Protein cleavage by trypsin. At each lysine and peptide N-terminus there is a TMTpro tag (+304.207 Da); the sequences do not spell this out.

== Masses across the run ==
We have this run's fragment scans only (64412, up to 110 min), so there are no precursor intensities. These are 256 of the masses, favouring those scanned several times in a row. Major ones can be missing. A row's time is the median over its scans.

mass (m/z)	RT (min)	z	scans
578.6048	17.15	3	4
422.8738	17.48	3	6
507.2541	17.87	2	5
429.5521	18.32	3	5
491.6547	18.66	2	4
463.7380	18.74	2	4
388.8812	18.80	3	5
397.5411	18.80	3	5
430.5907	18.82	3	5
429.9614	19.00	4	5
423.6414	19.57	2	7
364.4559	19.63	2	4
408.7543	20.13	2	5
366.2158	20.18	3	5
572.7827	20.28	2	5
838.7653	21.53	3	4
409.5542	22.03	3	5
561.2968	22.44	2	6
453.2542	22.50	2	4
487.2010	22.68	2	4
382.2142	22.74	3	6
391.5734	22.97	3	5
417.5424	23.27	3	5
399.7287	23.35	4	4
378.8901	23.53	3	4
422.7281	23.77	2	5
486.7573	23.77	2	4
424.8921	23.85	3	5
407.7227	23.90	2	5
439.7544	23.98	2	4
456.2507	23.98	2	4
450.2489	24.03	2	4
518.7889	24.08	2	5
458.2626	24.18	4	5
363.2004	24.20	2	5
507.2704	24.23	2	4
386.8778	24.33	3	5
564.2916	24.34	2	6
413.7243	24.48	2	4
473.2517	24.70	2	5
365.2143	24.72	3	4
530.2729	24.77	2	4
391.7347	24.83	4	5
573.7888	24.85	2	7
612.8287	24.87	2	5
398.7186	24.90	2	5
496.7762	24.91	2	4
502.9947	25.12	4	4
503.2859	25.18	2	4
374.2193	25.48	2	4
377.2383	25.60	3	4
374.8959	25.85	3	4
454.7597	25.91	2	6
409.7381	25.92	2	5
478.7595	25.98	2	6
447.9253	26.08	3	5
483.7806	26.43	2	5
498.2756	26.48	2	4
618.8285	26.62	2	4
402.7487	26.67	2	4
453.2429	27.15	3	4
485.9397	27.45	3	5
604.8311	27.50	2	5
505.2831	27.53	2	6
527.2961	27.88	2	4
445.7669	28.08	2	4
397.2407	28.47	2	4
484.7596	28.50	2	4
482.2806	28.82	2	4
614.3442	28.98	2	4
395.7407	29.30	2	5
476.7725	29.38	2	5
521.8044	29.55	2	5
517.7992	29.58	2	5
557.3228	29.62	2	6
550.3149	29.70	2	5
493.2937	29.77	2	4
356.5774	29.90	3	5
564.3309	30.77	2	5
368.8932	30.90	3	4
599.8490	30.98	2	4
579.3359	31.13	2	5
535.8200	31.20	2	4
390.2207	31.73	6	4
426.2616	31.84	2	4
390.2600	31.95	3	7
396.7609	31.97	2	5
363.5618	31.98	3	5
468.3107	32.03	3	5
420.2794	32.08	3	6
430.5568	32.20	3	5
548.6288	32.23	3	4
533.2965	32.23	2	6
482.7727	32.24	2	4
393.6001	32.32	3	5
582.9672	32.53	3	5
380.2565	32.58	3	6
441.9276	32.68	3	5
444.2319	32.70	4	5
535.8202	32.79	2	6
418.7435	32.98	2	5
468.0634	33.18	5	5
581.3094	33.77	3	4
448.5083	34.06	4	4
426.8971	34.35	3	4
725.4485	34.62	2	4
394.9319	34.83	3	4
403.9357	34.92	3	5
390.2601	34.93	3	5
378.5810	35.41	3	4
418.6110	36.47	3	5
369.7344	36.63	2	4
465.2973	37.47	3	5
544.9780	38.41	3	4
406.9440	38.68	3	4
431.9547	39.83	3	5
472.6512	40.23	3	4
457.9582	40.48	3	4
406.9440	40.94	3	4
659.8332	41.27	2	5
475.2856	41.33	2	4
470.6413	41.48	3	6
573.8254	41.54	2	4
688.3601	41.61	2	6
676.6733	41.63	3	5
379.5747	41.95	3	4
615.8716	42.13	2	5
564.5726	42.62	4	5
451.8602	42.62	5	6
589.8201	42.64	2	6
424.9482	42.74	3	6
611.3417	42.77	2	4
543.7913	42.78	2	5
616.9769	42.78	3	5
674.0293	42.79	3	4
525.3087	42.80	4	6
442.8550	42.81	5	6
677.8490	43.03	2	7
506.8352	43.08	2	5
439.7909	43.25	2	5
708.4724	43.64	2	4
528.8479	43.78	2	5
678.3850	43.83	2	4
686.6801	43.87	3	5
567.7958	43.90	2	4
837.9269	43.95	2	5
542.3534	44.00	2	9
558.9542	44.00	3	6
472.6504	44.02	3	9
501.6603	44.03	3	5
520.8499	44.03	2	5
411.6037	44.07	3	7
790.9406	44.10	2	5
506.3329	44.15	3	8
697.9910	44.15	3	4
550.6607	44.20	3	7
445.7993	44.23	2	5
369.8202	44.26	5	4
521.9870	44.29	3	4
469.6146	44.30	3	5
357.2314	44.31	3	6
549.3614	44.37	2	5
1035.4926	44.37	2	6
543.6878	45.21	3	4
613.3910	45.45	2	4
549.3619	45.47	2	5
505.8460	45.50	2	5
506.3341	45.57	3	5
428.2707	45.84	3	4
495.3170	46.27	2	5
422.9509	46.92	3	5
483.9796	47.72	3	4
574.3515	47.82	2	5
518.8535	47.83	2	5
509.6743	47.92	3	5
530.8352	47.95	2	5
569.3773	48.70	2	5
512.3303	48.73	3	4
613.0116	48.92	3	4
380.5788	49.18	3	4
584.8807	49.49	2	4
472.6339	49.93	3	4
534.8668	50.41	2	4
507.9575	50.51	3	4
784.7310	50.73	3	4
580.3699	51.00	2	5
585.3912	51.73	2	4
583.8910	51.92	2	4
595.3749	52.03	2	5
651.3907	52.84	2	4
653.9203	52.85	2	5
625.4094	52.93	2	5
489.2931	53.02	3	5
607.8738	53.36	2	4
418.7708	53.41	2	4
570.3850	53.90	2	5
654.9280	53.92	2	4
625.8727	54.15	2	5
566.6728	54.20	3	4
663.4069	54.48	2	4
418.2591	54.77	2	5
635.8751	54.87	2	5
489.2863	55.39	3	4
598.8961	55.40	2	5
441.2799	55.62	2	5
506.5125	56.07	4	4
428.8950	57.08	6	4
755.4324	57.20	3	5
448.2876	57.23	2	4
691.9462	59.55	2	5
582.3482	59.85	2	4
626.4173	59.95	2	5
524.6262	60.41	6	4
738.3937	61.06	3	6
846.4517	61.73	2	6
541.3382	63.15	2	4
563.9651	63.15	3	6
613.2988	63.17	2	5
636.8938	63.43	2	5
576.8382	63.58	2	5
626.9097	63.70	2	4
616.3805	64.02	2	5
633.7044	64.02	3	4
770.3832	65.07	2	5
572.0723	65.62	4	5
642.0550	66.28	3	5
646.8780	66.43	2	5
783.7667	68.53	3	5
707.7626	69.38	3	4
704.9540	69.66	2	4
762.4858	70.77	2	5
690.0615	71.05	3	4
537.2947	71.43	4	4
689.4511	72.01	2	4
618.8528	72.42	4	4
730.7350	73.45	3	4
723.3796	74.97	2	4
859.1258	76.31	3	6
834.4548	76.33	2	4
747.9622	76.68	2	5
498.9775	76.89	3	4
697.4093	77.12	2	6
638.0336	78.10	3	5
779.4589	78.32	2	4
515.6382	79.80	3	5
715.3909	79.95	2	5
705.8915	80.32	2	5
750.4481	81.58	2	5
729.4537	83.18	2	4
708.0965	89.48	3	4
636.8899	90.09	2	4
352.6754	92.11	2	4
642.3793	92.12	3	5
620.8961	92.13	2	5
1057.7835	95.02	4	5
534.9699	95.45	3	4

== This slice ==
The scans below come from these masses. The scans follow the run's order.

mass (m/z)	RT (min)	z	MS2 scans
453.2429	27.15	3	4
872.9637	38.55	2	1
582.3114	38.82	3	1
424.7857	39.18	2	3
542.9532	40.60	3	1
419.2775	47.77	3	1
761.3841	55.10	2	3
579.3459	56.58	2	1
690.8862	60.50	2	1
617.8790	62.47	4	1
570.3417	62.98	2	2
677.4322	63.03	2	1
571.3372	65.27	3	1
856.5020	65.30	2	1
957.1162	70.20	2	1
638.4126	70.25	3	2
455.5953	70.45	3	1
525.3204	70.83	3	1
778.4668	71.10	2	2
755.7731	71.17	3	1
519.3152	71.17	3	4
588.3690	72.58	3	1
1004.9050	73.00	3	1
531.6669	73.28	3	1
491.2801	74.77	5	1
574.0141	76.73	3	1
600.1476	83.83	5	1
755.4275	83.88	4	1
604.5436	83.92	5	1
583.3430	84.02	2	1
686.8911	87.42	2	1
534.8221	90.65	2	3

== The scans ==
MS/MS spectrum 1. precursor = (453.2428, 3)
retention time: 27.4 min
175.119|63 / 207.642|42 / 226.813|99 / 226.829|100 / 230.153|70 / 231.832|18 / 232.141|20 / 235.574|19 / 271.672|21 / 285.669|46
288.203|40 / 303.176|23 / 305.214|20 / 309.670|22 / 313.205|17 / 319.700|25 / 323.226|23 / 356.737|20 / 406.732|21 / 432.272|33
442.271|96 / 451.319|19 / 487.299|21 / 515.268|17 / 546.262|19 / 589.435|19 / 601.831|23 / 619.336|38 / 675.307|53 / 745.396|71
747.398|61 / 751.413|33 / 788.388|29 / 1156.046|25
Matched peaks: y1 +R (175.119) | y2 +G (232.141) | y3 +A (303.176) | y5 +NE (546.262) | y6 +E (675.307) | y7 +L (788.388) | b1 +H (442.271) | b2++ +Q (285.669) | b4++ +LE (406.732) | whole tag (305.214)
ID: HQLENEAGR (confidence 99%)

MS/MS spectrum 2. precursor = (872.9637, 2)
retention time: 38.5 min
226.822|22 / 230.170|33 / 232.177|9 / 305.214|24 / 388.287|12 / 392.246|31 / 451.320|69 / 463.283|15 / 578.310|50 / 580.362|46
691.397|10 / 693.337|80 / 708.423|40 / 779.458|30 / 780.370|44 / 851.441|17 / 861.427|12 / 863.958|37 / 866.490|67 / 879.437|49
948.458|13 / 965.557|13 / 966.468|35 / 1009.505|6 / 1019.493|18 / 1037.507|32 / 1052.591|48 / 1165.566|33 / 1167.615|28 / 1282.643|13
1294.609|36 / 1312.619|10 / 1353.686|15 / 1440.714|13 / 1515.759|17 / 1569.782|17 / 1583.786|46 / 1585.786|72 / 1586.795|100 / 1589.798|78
Matched peaks: y1 +K (451.320) | y2 +E (580.362) | y3 +Q (708.423) | y4 +A (779.458) | y5 +S (866.490) | y6 +V (965.557) | y7 +S (1052.591) | y8 +D (1167.615) | y9 +D (1282.643) | y10 +A (1353.686) | b1 +S (392.246) | b2 +A (463.283) | b3 +D (578.310) | b4 +D (693.337) | b5 +S (780.370) | b6 +V (879.437) | b7 +S (966.468) | b8 +A (1037.507) | b9 +Q (1165.566) | b10 +E (1294.609) | y3-NH3 (691.397) | b6-H2O (861.427) | b7-H2O (948.458) | b8-H2O (1019.493) | a6 (851.441) | parent-H2O++ (863.958) | whole tag (305.214)
ID: SADDSVSAQEK (confidence 99%)

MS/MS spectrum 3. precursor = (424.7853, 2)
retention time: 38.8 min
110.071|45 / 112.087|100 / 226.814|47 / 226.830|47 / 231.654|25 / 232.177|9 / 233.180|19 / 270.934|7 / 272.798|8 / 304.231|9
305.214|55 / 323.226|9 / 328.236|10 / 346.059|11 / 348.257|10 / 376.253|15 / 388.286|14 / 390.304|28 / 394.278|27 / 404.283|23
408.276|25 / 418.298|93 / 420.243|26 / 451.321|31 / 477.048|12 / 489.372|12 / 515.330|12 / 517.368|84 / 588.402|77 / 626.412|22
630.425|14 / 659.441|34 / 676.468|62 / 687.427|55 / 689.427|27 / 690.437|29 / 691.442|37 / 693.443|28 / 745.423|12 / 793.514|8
Matched peaks: no ion series assigned
ID: no peptide assigned

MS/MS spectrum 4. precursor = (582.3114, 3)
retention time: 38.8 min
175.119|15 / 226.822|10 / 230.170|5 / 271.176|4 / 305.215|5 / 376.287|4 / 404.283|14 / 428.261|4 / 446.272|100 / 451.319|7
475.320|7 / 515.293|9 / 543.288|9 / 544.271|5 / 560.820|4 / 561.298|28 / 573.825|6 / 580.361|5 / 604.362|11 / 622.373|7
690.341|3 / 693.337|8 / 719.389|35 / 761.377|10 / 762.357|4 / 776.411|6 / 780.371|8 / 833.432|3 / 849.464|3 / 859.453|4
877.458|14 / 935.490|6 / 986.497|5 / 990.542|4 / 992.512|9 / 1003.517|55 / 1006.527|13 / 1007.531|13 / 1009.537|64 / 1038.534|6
Same neutral mass as scan 2, in a different charge state and at about the same time. Recurring here: scan 2's b4, b5, y1 and y2.
Matched peaks: y1 +K (451.319) | y2 +E (580.361) | b4 (693.337) | b5 +S (780.371) | y5-NH3 (849.464) | b5-H2O (762.357) | whole tag (305.215)
ID: SADDSVSAQEK (confidence 90%)

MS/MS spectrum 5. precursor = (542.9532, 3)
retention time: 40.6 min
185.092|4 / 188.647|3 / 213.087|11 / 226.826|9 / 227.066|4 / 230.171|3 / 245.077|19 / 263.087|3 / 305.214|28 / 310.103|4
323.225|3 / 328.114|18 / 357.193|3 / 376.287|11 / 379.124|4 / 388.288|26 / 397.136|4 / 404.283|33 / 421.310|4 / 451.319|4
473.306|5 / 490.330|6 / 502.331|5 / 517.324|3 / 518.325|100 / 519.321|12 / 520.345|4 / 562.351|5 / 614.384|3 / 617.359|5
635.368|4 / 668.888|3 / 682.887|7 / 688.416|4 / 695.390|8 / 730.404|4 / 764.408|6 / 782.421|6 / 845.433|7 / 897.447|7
Matched peaks: y2 +ED (263.087) | y3 +K (695.390) | y4 +S (782.421) | y5 +D (897.447) | b1 +V (404.283) | b2 +N (518.325) | b4 +PD (730.404) | b5 +D (845.433) | b7++ +SK (682.887) | y2-H2O (245.077) | y4-H2O (764.408) | a1 (376.287) | a2 (490.330) | int PD-CO (185.092) | int PD (213.087) | int PDD (328.114) | int SK-H2O (502.331) | int SK (520.345) | int KE (562.351) | int DSK-H2O (617.359) | int DSK (635.368) | whole tag (305.214)
ID: VNPDDSKED (confidence 99%)

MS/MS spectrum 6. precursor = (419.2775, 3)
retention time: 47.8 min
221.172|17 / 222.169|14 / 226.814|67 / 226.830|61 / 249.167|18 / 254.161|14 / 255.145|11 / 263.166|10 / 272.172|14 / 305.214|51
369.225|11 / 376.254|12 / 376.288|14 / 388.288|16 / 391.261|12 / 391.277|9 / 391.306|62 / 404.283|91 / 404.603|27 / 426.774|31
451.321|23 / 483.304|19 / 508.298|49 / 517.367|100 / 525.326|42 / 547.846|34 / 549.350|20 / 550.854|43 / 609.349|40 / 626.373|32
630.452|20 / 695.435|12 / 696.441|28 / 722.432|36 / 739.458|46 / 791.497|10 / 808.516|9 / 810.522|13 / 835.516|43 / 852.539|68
Matched peaks: y2 +PR (272.172) | y4 +PR (525.326) | y4++ (263.166) | y5 +T (626.373) | y6 +I (739.458) | y7 +I (852.539) | y7++ (426.774) | b1 +V (404.283) | b2 +I (517.367) | b3 +I (630.452) | y2-H2O (254.161) | y2-NH3 (255.145) | y4-NH3 (508.298) | y5-NH3 (609.349) | y6-NH3 (722.432) | y7-NH3 (835.516) | a1 (376.288) | whole tag (305.214)
ID: VIITPRPR (confidence 99%)

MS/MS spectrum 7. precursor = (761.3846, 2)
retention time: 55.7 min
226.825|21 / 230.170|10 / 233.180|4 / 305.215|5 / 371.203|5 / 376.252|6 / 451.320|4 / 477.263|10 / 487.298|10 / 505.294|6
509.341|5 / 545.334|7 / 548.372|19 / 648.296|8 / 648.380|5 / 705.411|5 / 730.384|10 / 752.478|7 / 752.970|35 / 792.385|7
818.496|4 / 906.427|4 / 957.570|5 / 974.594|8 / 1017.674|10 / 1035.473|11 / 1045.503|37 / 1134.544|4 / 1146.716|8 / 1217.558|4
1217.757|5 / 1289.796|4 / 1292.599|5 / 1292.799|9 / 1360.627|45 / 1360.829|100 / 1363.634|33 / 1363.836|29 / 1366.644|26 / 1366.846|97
Matched peaks: y4 (487.298) | y6 +NE (730.384) | y8 +WQ[Deamidated] (1045.503) | b2 +GD (477.263) | b4 +WQ[Deamidated] (792.385) | b5 +N (906.427) | b6 +E (1035.473) | b7 +V (1134.544) | y3-NH3 (371.203) | whole tag (305.215)
ID: GDWQ[Deamidated]NEVNVR (confidence 98%)

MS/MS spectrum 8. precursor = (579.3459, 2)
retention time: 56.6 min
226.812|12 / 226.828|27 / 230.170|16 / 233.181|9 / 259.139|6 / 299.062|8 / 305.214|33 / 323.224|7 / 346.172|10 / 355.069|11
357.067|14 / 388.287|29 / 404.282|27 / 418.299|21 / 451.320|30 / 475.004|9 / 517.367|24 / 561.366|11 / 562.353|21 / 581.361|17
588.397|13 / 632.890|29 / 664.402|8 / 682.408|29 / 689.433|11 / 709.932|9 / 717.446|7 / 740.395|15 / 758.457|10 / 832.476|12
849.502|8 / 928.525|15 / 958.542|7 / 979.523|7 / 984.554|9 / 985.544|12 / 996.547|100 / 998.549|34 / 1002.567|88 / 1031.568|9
Matched peaks: y6 (740.395) | b1 +L (418.299) | b2 +Y (581.361) | b3 +T (682.408) | y2-NH3 (259.139) | y3-NH3 (346.172) | b3-H2O (664.402) | whole tag (305.214)
ID: LYTISTR (confidence 90%)

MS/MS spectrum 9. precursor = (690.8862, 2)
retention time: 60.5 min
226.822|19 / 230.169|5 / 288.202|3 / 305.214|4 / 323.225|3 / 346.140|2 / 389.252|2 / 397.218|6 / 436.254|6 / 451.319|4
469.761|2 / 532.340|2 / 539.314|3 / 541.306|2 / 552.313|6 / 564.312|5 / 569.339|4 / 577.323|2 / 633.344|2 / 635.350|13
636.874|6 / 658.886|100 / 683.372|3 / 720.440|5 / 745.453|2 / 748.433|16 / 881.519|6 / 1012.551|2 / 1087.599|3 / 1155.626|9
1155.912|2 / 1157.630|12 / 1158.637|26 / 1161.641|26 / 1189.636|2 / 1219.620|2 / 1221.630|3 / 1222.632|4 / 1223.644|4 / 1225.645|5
Matched peaks: y2 +LR (288.202) | y3 +T (389.252) | b1 +M (436.254) | b2 +Q (564.312) | b3 +A (635.350) | b4 +I (748.433) | y5-CH4SO (569.339) | y8-CH4SO (881.519) | b8-NH3 (1189.636) | a4 (720.440) | parent-CH4SO++ (658.886) | whole tag (305.214)
ID: MQAIPM[Oxidation]TLR (confidence 90%)

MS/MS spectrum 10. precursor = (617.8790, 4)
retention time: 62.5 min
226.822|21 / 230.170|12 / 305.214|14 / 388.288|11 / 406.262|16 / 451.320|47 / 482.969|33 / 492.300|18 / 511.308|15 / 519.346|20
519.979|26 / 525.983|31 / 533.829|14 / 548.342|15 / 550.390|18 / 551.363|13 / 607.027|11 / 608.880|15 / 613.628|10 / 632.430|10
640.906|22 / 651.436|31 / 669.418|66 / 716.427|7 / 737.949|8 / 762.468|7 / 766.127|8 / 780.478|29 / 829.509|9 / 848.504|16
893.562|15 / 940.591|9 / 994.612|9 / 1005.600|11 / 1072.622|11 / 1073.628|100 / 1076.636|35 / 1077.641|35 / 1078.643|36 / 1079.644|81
Matched peaks: y1 +K (451.320) | y2 +V (550.390) | y3 +T (651.436) | y4 +E (780.478) | y5 +L (893.562) | y6 +T (994.612) | b1 +T (406.262) | b2 +I (519.346) | b3 +L (632.430) | b5 +TD (848.504) | b6++ +K (640.906) | b7++ +G (669.418) | b8++ +H (737.949) | b8+++ (492.300) | b9+++ +T (525.983) | y4-H2O (762.468) | whole tag (305.214)
ID: TILTDKGHTLETVK (confidence 99%)

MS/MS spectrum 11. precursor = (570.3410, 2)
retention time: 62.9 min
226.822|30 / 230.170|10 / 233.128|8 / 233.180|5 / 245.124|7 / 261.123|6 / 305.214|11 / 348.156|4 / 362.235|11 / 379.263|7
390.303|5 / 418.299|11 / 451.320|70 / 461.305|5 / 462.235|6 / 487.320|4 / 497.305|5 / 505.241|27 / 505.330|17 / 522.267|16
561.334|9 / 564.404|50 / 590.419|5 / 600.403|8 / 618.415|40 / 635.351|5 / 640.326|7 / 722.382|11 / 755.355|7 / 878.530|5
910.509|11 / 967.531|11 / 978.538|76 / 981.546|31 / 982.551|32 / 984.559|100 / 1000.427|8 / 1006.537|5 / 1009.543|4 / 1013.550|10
Matched peaks: y4 (522.267) | y5 +L (635.351) | y6 +S (722.382) | b1 +L (418.299) | b2 +S (505.330) | b3 +L (618.415) | b5 +PY (878.530) | y2-NH3 (245.124) | y4-NH3 (505.241) | b2-H2O (487.320) | b3-H2O (600.403) | a1 (390.303) | a3 (590.419) | parent-H2O++ (561.334) | int PYS (348.156) | whole tag (305.214)
ID: LSLPYSR (confidence 70%)

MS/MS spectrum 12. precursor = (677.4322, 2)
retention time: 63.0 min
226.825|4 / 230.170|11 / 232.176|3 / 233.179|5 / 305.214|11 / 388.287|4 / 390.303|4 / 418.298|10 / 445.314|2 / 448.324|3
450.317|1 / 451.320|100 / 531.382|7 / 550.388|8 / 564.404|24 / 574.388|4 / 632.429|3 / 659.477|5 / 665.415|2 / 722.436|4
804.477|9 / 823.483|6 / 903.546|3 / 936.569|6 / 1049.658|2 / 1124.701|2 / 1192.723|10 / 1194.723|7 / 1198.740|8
Matched peaks: y1 +K (451.320) | y2 +V (550.388) | y3 +D (665.415) | y4 +G (722.436) | y5 +T (823.483) | y6 +I (936.569) | b1 +L (418.298) | b2 +I (531.382) | b3 +T (632.429) | b5 +GD (804.477) | b6 +V (903.546) | a1 (390.303) | whole tag (305.214)
ID: LITGDVK (confidence 99%)

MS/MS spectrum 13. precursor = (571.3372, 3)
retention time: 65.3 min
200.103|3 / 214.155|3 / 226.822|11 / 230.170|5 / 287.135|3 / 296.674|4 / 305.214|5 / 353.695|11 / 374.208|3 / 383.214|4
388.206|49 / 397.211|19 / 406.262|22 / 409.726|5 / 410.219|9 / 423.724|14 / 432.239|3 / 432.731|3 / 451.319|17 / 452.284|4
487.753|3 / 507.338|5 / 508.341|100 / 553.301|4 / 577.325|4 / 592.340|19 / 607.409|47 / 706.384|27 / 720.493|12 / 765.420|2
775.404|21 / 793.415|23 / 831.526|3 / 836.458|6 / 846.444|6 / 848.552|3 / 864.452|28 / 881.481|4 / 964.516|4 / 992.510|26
Matched peaks: y1 +K (451.319) | y2 +G (508.341) | y3 +V (607.409) | y4 +L (720.493) | y5 +Q (848.552) | b1 +T (406.262) | b2 +W (592.340) | b3 +N (706.384) | b4 +S (793.415) | b5 +A (864.452) | b6 +Q (992.510) | y5-NH3 (831.526) | b4-H2O (775.404) | b5-H2O (846.444) | a4 (765.420) | a5 (836.458) | a6 (964.516) | int AQ (200.103) | int SAQ (287.135) | whole tag (305.214)
ID: TWNSAQLVGK (confidence 99%)

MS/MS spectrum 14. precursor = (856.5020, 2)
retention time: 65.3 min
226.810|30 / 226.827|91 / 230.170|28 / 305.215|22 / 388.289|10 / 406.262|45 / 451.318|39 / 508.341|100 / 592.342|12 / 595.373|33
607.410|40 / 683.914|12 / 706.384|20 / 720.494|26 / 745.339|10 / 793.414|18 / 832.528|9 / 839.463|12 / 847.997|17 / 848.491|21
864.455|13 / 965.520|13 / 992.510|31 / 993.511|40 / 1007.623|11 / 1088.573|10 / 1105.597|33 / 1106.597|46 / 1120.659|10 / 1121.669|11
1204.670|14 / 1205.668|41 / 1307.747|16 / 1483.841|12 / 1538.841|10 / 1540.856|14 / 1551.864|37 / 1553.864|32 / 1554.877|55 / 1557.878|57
Same neutral mass as scan 13, at another charge and at about the same time. Recurring here: scan 13's b3, b4, b5, b6, y1, y2, y3 and y4.
Matched peaks: y1 +K (451.318) | y2 +G (508.341) | y3 +V (607.410) | y4 +L (720.494) | y8 (1120.659) | b1 +T (406.262) | b2 +W (592.342) | b3 +N (706.384) | b4 +S (793.414) | b5 +A (864.455) | b6 +Q (992.510) | b7 +L (1105.597) | b8 +V (1204.670) | b7-NH3 (1088.573) | parent-NH3++ (847.997) | whole tag (305.215) | parent-NH3++ isotope (848.491) | y8 isotope (1121.669)
ID: TWNSAQLVGK (confidence 99%)

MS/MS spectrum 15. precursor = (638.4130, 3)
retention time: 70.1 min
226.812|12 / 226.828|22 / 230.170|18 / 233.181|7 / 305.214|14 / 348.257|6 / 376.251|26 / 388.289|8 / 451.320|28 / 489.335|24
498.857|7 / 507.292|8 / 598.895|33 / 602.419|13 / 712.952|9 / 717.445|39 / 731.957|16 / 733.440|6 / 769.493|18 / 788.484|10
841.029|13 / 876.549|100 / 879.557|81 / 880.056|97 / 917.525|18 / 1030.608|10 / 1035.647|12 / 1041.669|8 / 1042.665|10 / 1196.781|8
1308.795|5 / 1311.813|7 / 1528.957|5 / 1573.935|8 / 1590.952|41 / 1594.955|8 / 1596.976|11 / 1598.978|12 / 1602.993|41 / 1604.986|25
Matched peaks: y1 +K (451.320) | y3++ +LK (498.857) | y5 +AE (1196.781) | y5++ (598.895) | y6 +D (1311.813) | y7++ +L (712.952) | y8++ +L (769.493) | b1 +A (376.251) | b2 +L (489.335) | b3 +L (602.419) | b4 +D (717.445) | b5 +A (788.484) | b6 +E (917.525) | b7 +L (1030.608) | b8++ +K (731.957) | a1 (348.257) | whole tag (305.214)
ID: ALLDAELKK (confidence 99%)

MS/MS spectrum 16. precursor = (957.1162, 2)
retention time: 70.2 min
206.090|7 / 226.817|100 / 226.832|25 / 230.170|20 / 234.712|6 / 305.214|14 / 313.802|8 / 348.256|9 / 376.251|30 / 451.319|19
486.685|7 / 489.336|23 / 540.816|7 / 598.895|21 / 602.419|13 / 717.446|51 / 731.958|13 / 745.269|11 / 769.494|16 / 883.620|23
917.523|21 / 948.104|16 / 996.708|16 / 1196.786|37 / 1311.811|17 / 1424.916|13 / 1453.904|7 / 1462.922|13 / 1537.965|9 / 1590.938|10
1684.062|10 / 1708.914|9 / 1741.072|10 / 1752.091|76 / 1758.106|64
The same neutral mass as scan 15, at another charge and at about the same time. Recurring here: scan 15's b4, b6, b8++, y1, y5, y5++, y6 and y8++.
Matched peaks: y1 +K (451.319) | y2 +K (883.620) | y3 +L (996.708) | y5 +AE (1196.786) | y5++ (598.895) | y6 +D (1311.811) | y8 +LL (1537.965) | y8++ (769.494) | b1 +A (376.251) | b2 +L (489.336) | b3 +L (602.419) | b4 +D (717.446) | b6 +AE (917.523) | b8 +LK (1462.922) | b8++ (731.958) | a1 (348.256) | parent-H2O++ (948.104) | whole tag (305.214)
ID: ALLDAELKK (confidence 99%)

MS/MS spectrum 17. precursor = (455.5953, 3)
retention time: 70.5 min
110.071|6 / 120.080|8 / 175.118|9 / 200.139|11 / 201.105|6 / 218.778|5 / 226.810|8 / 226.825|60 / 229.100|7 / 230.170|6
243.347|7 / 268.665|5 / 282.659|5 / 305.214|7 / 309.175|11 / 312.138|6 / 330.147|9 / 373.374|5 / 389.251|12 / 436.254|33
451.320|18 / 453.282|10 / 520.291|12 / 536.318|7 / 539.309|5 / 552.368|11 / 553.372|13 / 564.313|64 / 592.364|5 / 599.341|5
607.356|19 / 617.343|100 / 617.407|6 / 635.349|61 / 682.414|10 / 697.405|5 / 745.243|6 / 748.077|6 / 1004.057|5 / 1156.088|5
Relative to scan 9, the neutral mass is about 15.99 Da lighter. The peaks in common include scan 9's b1, b2, b3 and y3.
Matched peaks: y1 +R (175.118) | y3 +TL (389.251) | y4 +M (520.291) | y5 +P (617.343) | y5++ (309.175) | b1 +M (436.254) | b2 +Q (564.313) | b3 +A (635.349) | a2 (536.318) | a3 (607.356) | int PM-CO (201.105) | int PM (229.100) | int PMT-H2O (312.138) | int PMT (330.147) | whole tag (305.214)
ID: MQAIPMTLR (confidence 99%)

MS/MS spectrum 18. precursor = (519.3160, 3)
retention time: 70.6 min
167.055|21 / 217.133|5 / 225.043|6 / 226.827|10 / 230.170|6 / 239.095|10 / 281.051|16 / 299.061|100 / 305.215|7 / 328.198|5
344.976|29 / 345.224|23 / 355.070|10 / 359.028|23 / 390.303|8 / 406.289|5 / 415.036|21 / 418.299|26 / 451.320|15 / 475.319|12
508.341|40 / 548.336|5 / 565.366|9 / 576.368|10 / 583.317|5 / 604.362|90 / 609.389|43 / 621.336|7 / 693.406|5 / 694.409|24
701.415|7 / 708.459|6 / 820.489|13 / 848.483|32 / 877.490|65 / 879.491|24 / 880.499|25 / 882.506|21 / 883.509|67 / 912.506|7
Matched peaks: y1 +K (451.320) | y2 +G (508.341) | y3 +T (609.389) | y4 +V (708.459) | b1 +L (418.299) | b2 +G (475.319) | b3 +E (604.362) | b4 +P (701.415) | b5 +F (848.483) | a1 (390.303) | a3 (576.368) | a5 (820.489) | whole tag (305.215)
ID: LGEPFVTGK (confidence 99%)

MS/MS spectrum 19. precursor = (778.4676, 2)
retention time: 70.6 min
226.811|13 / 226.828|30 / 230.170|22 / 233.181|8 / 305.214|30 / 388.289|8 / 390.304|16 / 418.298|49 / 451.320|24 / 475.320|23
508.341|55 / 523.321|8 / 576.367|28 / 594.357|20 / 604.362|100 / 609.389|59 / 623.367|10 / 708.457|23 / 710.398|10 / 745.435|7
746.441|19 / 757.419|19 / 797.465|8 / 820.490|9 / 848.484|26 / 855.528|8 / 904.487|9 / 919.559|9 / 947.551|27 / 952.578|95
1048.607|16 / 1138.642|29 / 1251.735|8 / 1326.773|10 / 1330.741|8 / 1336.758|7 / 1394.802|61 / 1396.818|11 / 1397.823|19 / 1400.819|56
Same neutral mass as scan 18, in a different charge state and at about the same time. Shared peaks include that scan's b1, b2, b3, b5, y1, y2, y3 and y4.
Matched peaks: y1 +K (451.320) | y2 +G (508.341) | y3 +T (609.389) | y4 +V (708.457) | y5 +F (855.528) | y6 +P (952.578) | y8 +GE (1138.642) | b1 +L (418.298) | b2 +G (475.320) | b3 +E (604.362) | b5 +PF (848.484) | b6 +V (947.551) | b7 +T (1048.607) | a1 (390.304) | a3 (576.367) | a5 (820.490) | a6 (919.559) | whole tag (305.214)
ID: LGEPFVTGK (confidence 99%)

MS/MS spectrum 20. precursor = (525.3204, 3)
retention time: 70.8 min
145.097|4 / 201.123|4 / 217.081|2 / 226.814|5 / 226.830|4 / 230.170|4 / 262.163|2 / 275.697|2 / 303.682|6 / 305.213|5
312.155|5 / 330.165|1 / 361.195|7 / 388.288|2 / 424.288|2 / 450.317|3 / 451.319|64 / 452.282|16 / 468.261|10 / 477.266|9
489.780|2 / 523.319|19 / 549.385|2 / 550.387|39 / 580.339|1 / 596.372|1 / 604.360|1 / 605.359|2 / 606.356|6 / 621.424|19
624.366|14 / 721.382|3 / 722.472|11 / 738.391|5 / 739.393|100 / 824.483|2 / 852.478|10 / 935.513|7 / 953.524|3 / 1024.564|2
Matched peaks: y1 +K (451.319) | y2 +V (550.387) | y2++ (275.697) | y3 +A (621.424) | y4 +T (722.472) | b1 +F (452.282) | b2 +A (523.319) | b3 +T (624.366) | b4 +D (739.393) | b5 +I (852.478) | b6 +T (953.524) | b7 +A (1024.564) | b3-H2O (606.356) | b4-H2O (721.382) | b6-H2O (935.513) | a1 (424.288) | a3 (596.372) | a5 (824.483) | int TD (217.081) | int TDI-H2O (312.155) | int TDI (330.165) | whole tag (305.213)
ID: FATDITAVK (confidence 99%)

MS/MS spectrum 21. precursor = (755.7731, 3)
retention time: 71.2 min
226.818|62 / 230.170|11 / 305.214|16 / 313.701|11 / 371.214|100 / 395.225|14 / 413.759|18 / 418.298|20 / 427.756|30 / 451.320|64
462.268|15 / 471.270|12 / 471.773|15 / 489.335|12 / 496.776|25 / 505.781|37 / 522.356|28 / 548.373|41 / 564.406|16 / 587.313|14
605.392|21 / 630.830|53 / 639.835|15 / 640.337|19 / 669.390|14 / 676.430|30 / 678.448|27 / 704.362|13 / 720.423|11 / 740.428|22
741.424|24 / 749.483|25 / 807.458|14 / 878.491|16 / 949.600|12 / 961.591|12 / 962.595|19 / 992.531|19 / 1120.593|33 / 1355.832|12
Matched peaks: y1 +K (451.320) | y2 +L (564.406) | y3 +N (678.448) | y4 +A (749.483) | y6 +SL (949.600) | b1 +I (418.298) | b4 +TSN (720.423) | b5 +S (807.458) | b6 +A (878.491) | b8 +GG (992.531) | b9 +Q (1120.593) | whole tag (305.214)
ID: ITSNSAGGQPVSLANLK (confidence 99%)

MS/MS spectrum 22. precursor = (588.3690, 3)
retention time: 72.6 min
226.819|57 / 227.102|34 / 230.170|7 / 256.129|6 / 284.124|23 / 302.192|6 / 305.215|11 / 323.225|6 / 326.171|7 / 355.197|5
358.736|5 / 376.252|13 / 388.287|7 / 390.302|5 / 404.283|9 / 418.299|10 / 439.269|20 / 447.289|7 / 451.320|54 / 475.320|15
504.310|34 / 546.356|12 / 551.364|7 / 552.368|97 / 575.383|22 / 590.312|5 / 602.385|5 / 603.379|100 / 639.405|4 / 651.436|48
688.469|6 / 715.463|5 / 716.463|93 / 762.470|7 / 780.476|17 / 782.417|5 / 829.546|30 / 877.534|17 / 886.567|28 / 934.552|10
Matched peaks: y1 +K (451.320) | y2 +T (552.368) | y3 +V (651.436) | y4 +E (780.476) | y5 +P (877.534) | y5++ (439.269) | y6 +G (934.552) | b1 +A (376.252) | b2 +A (447.289) | b3 +G (504.310) | b4 +V (603.379) | b5 +L (716.463) | b6 +L (829.546) | b7 +G (886.567) | y4-H2O (762.470) | a4 (575.383) | a5 (688.469) | int PE (227.102) | int GPE (284.124) | int PEV (326.171) | whole tag (305.215)
ID: AAGVLLGPEVTK (confidence 99%)

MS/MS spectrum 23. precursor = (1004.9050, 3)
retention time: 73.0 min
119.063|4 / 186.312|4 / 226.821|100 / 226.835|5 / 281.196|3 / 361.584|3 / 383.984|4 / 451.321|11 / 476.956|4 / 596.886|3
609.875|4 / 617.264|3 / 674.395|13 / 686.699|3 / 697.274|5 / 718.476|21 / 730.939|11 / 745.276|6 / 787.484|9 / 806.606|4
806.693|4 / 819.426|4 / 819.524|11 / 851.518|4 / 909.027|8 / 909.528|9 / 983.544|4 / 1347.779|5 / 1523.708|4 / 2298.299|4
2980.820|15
Matched peaks: y1 +K (451.321) | y4 +PAV (718.476) | y5 +T (819.524) | b6++ (609.875) | b7 +E (1347.779) | b7++ (674.395) | b8++ +L (730.939) | b9++ +I (787.484) | b10++ +Q (851.518) | b11++ +D (909.027) | b11++ isotope (909.528)
ID: GNKPNVELIQDM[Oxidation]MVTPAVK (confidence 50%) / GNKPNVELIQDMM[Oxidation]VTPAVK (confidence 45%)
Positional isomers that this scan does not fully resolve.

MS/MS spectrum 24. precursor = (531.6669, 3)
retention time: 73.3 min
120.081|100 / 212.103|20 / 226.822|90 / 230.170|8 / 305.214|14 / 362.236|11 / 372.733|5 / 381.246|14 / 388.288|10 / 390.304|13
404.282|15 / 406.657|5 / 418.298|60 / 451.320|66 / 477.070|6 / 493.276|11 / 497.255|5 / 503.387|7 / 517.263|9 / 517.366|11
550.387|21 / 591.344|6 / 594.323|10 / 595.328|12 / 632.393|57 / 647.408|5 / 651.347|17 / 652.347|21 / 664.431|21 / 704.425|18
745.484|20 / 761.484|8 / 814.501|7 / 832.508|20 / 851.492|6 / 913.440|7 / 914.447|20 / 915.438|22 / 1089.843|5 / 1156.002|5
Matched peaks: y1 +K (451.320) | y2 +V (550.387) | y3 +N (664.431) | y4 +P (761.484) | y4++ (381.246) | b1 +V (404.282) | b2 +L (517.366) | b3 +D (632.393) | b4 +L (745.484) | b5 +S (832.508) | y3-NH3 (647.408) | y4-NH3++ (372.733) | b5-H2O (814.501) | whole tag (305.214)
ID: VLDLSPNVK (confidence 99%)

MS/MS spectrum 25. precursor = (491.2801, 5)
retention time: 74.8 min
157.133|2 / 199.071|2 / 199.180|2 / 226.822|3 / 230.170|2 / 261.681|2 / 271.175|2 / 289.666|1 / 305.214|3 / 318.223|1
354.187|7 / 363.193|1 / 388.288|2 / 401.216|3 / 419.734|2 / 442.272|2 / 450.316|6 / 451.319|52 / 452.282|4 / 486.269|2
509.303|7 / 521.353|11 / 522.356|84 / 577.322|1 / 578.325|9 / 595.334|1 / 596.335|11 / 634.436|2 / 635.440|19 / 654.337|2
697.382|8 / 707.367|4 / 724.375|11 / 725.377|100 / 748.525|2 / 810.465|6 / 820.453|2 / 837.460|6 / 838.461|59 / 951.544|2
Matched peaks: y1 +K (451.319) | b1 +H (442.272) | b2++ +V (271.175) | b4++ +ME (401.216) | b6++ +LG (486.269) | whole tag (305.214)
ID: HVMELGIPNMHPELVK (confidence 65%)

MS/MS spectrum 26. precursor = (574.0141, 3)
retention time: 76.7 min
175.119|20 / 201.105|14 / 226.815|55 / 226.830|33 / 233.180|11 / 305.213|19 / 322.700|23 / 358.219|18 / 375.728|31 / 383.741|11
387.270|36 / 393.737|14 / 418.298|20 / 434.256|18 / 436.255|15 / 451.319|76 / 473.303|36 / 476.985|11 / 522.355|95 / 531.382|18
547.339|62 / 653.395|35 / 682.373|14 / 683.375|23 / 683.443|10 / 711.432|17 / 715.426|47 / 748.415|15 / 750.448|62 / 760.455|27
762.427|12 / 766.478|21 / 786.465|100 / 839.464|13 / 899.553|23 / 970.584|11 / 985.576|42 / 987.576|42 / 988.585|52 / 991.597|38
Matched peaks: y1 +K (451.319) | y2 +A (522.355) | y3 +M (653.395) | y4 +P (750.448) | y4++ (375.728) | b1 +E (434.256) | b2 +L (547.339) | b4 +PA (715.426) | b5 +A (786.465) | b6 +L (899.553) | b7 +A (970.584) | y7-NH3 (988.585) | whole tag (305.213)
ID: ELPAALAPMAK (confidence 99%)

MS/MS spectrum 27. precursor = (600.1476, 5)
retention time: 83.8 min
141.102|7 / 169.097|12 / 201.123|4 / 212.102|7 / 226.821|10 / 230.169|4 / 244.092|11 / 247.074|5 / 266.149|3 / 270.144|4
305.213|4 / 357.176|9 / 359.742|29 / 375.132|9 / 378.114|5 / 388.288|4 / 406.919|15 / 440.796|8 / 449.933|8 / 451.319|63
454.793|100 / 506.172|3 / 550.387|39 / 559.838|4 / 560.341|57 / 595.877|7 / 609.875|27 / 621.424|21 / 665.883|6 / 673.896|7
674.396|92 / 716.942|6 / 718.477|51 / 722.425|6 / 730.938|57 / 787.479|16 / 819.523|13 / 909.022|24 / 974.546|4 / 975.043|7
Matched peaks: y1 +K (451.319) | y2 +V (550.387) | y3 +A (621.424) | y4 +P (718.477) | y4++ (359.742) | y5 +T (819.523) | b3++ +GNK (454.793) | b5++ +PN (560.341) | b6++ +V (609.875) | b7++ +E (674.396) | b8++ +L (730.938) | b9++ +I (787.479) | b11++ +QD (909.022) | b12++ +M (974.546) | b7-NH3++ (665.883) | b8-NH3++ (722.425) | int PA-CO (141.102) | int PA (169.097) | int VT (201.123) | int PN (212.102) | int QD (244.092) | int DM (247.074) | int TPA (270.144) | int IQD (357.176) | int QDM (375.132) | int DMM (378.114) | int QDMM (506.172) | whole tag (305.213) | b12++ isotope (975.043)
ID: GNKPNVELIQDMMVTPAVK (confidence 99%)

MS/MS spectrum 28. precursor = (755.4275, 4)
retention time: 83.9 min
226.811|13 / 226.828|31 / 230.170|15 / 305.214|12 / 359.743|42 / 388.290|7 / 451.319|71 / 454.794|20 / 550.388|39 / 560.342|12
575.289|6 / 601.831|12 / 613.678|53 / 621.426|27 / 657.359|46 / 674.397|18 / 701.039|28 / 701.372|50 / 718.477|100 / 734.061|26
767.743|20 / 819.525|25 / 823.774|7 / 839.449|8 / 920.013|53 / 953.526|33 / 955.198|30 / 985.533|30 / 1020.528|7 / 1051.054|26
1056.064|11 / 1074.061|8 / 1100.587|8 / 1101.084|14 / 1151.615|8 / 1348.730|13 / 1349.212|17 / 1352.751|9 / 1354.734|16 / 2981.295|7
Compared with scan 27, this peptide measures about 21.98 Da heavier. The peaks in common include scan 27's b5++, b7++, y1, y2, y3, y4, y4++ and y5. Moved by the same mass, divided by the ion's charge: scan 27's b11++ to 920.013, b12++ to 985.533.
Matched peaks: y1 +K (451.319) | y2 +V (550.388) | y3 +A (621.426) | y4 +P (718.477) | y4++ (359.743) | y5 +T (819.525) | y16++ (1056.064) | b3++ +GNK (454.794) | b5++ +PN (560.342) | b7++ +VE (674.397) | b11++ (920.013) | b12++ +M (985.533) | b13++ +M (1051.054) | b14++ +V (1100.587) | whole tag (305.214) | b14++ isotope (1101.084)
ID: GNKPNVELIQDMMVTPAVK with a sodium ion in place of a proton (+21.982 Da) (unlocalised) (confidence 90%)

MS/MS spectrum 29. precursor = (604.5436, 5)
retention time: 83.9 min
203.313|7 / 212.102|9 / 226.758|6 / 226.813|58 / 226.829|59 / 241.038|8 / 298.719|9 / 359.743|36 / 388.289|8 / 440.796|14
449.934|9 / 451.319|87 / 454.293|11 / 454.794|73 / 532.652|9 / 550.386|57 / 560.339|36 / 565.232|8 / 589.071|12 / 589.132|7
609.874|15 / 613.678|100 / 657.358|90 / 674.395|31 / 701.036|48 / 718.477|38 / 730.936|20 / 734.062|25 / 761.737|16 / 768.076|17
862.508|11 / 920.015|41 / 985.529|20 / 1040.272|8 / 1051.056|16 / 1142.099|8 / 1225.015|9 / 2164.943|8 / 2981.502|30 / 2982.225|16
The same neutral mass as scan 28, in a different charge state and at about the same time. The peaks in common include scan 28's b7++, b11++, b12++, b13++, y1, y2, y4 and y4++.
Matched peaks: y1 +K (451.319) | y2 +V (550.386) | y4 +PA (718.477) | y4++ (359.743) | b3++ +GNK (454.794) | b5++ +PN (560.339) | b6++ +V (609.874) | b7++ +E (674.395) | b8++ +L (730.936) | b11++ +IQD[Cation:Na] (920.015) | b12++ +M (985.529) | b13++ +M (1051.056) | b15-H2O++ (1142.099) | int PN (212.102)
ID: GNKPNVELIQDMMVTPAVK with a sodium ion in place of a proton (+21.982 Da) (unlocalised) (confidence 90%)

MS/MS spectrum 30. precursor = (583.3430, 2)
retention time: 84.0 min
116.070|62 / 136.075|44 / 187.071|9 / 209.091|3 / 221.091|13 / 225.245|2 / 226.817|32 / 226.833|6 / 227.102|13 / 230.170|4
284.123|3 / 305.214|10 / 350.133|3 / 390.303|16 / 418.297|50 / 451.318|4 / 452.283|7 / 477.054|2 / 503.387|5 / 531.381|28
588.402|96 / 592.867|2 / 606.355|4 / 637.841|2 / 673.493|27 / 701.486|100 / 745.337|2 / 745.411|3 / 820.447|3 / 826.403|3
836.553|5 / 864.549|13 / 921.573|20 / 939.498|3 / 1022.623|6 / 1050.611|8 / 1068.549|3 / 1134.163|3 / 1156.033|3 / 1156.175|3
Matched peaks: y1 +P (116.070) | b1 +L (418.297) | b2 +I (531.381) | b3 +G (588.402) | b4 +L (701.486) | b5 +Y (864.549) | b6 +G (921.573) | b7 +E (1050.611) | y2-H2O (227.102) | y3-H2O (284.123) | a1 (390.303) | a2 (503.387) | a4 (673.493) | a5 (836.553) | a7 (1022.623) | int GE (187.071) | int YG (221.091) | int YGE (350.133) | imm. Y (136.075) | whole tag (305.214)
ID: LIGLYGEP (confidence 99%)

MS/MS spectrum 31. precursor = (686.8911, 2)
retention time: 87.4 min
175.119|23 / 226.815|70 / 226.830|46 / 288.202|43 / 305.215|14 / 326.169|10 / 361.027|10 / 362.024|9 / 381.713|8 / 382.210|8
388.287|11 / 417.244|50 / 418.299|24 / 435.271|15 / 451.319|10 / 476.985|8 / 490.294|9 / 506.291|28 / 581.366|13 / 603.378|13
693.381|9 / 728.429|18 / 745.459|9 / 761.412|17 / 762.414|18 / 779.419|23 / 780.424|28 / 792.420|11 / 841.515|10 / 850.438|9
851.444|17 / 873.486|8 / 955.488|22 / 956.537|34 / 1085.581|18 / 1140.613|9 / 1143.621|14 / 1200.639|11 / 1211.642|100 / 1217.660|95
Matched peaks: y1 +R (175.119) | y2 +L (288.202) | y3 +E (417.244) | y6 +FLD (792.420) | y7 +Y (955.488) | b1 +L (418.299) | b2 +Y (581.366) | b3 +F (728.429) | b4 +L (841.515) | b5 +D (956.537) | b6 +E (1085.581) | whole tag (305.215)
ID: LYFLDELR (confidence 99%)

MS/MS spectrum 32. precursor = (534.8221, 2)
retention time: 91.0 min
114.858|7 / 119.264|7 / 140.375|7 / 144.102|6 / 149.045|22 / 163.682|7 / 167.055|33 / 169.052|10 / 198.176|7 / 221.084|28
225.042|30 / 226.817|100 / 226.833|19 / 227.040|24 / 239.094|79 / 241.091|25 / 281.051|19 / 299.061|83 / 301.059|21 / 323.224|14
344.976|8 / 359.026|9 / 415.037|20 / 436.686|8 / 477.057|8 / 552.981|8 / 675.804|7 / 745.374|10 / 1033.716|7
Matched peaks: no ion series assigned
ID: no peptide assigned

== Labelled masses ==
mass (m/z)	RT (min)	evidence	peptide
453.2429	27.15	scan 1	HQLENEAGR
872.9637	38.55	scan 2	SADDSVSAQEK
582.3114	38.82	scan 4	SADDSVSAQEK
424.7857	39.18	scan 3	not assigned
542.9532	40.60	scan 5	VNPDDSKED
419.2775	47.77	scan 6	VIITPRPR
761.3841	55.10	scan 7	GDWQ[Deamidated]NEVNVR
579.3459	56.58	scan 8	LYTISTR
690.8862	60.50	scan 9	MQAIPM[Oxidation]TLR
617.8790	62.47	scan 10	TILTDKGHTLETVK
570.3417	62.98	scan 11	LSLPYSR (uncertain)
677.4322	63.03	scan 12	LITGDVK
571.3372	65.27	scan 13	TWNSAQLVGK
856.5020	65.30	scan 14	TWNSAQLVGK
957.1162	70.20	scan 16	ALLDAELKK
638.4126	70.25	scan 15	ALLDAELKK
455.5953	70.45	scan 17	MQAIPMTLR
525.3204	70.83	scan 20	FATDITAVK
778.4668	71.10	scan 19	LGEPFVTGK
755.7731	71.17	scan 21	ITSNSAGGQPVSLANLK
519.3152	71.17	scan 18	LGEPFVTGK
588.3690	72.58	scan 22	AAGVLLGPEVTK
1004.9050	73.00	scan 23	GNKPNVELIQDM[Oxidation]MVTPAVK (site uncertain)
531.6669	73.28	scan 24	VLDLSPNVK
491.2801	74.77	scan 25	HVMELGIPNMHPELVK (uncertain)
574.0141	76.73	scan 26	ELPAALAPMAK
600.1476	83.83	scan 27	GNKPNVELIQDMMVTPAVK
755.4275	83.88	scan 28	GNKPNVELIQDMMVTPAVK with a sodium ion in place of a proton (+21.982 Da); the site is not settled
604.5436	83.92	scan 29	GNKPNVELIQDMMVTPAVK plus a sodium ion in place of a proton (+21.982 Da), site not determined
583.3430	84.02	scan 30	LIGLYGEP
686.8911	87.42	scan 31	LYFLDELR
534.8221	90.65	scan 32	not assigned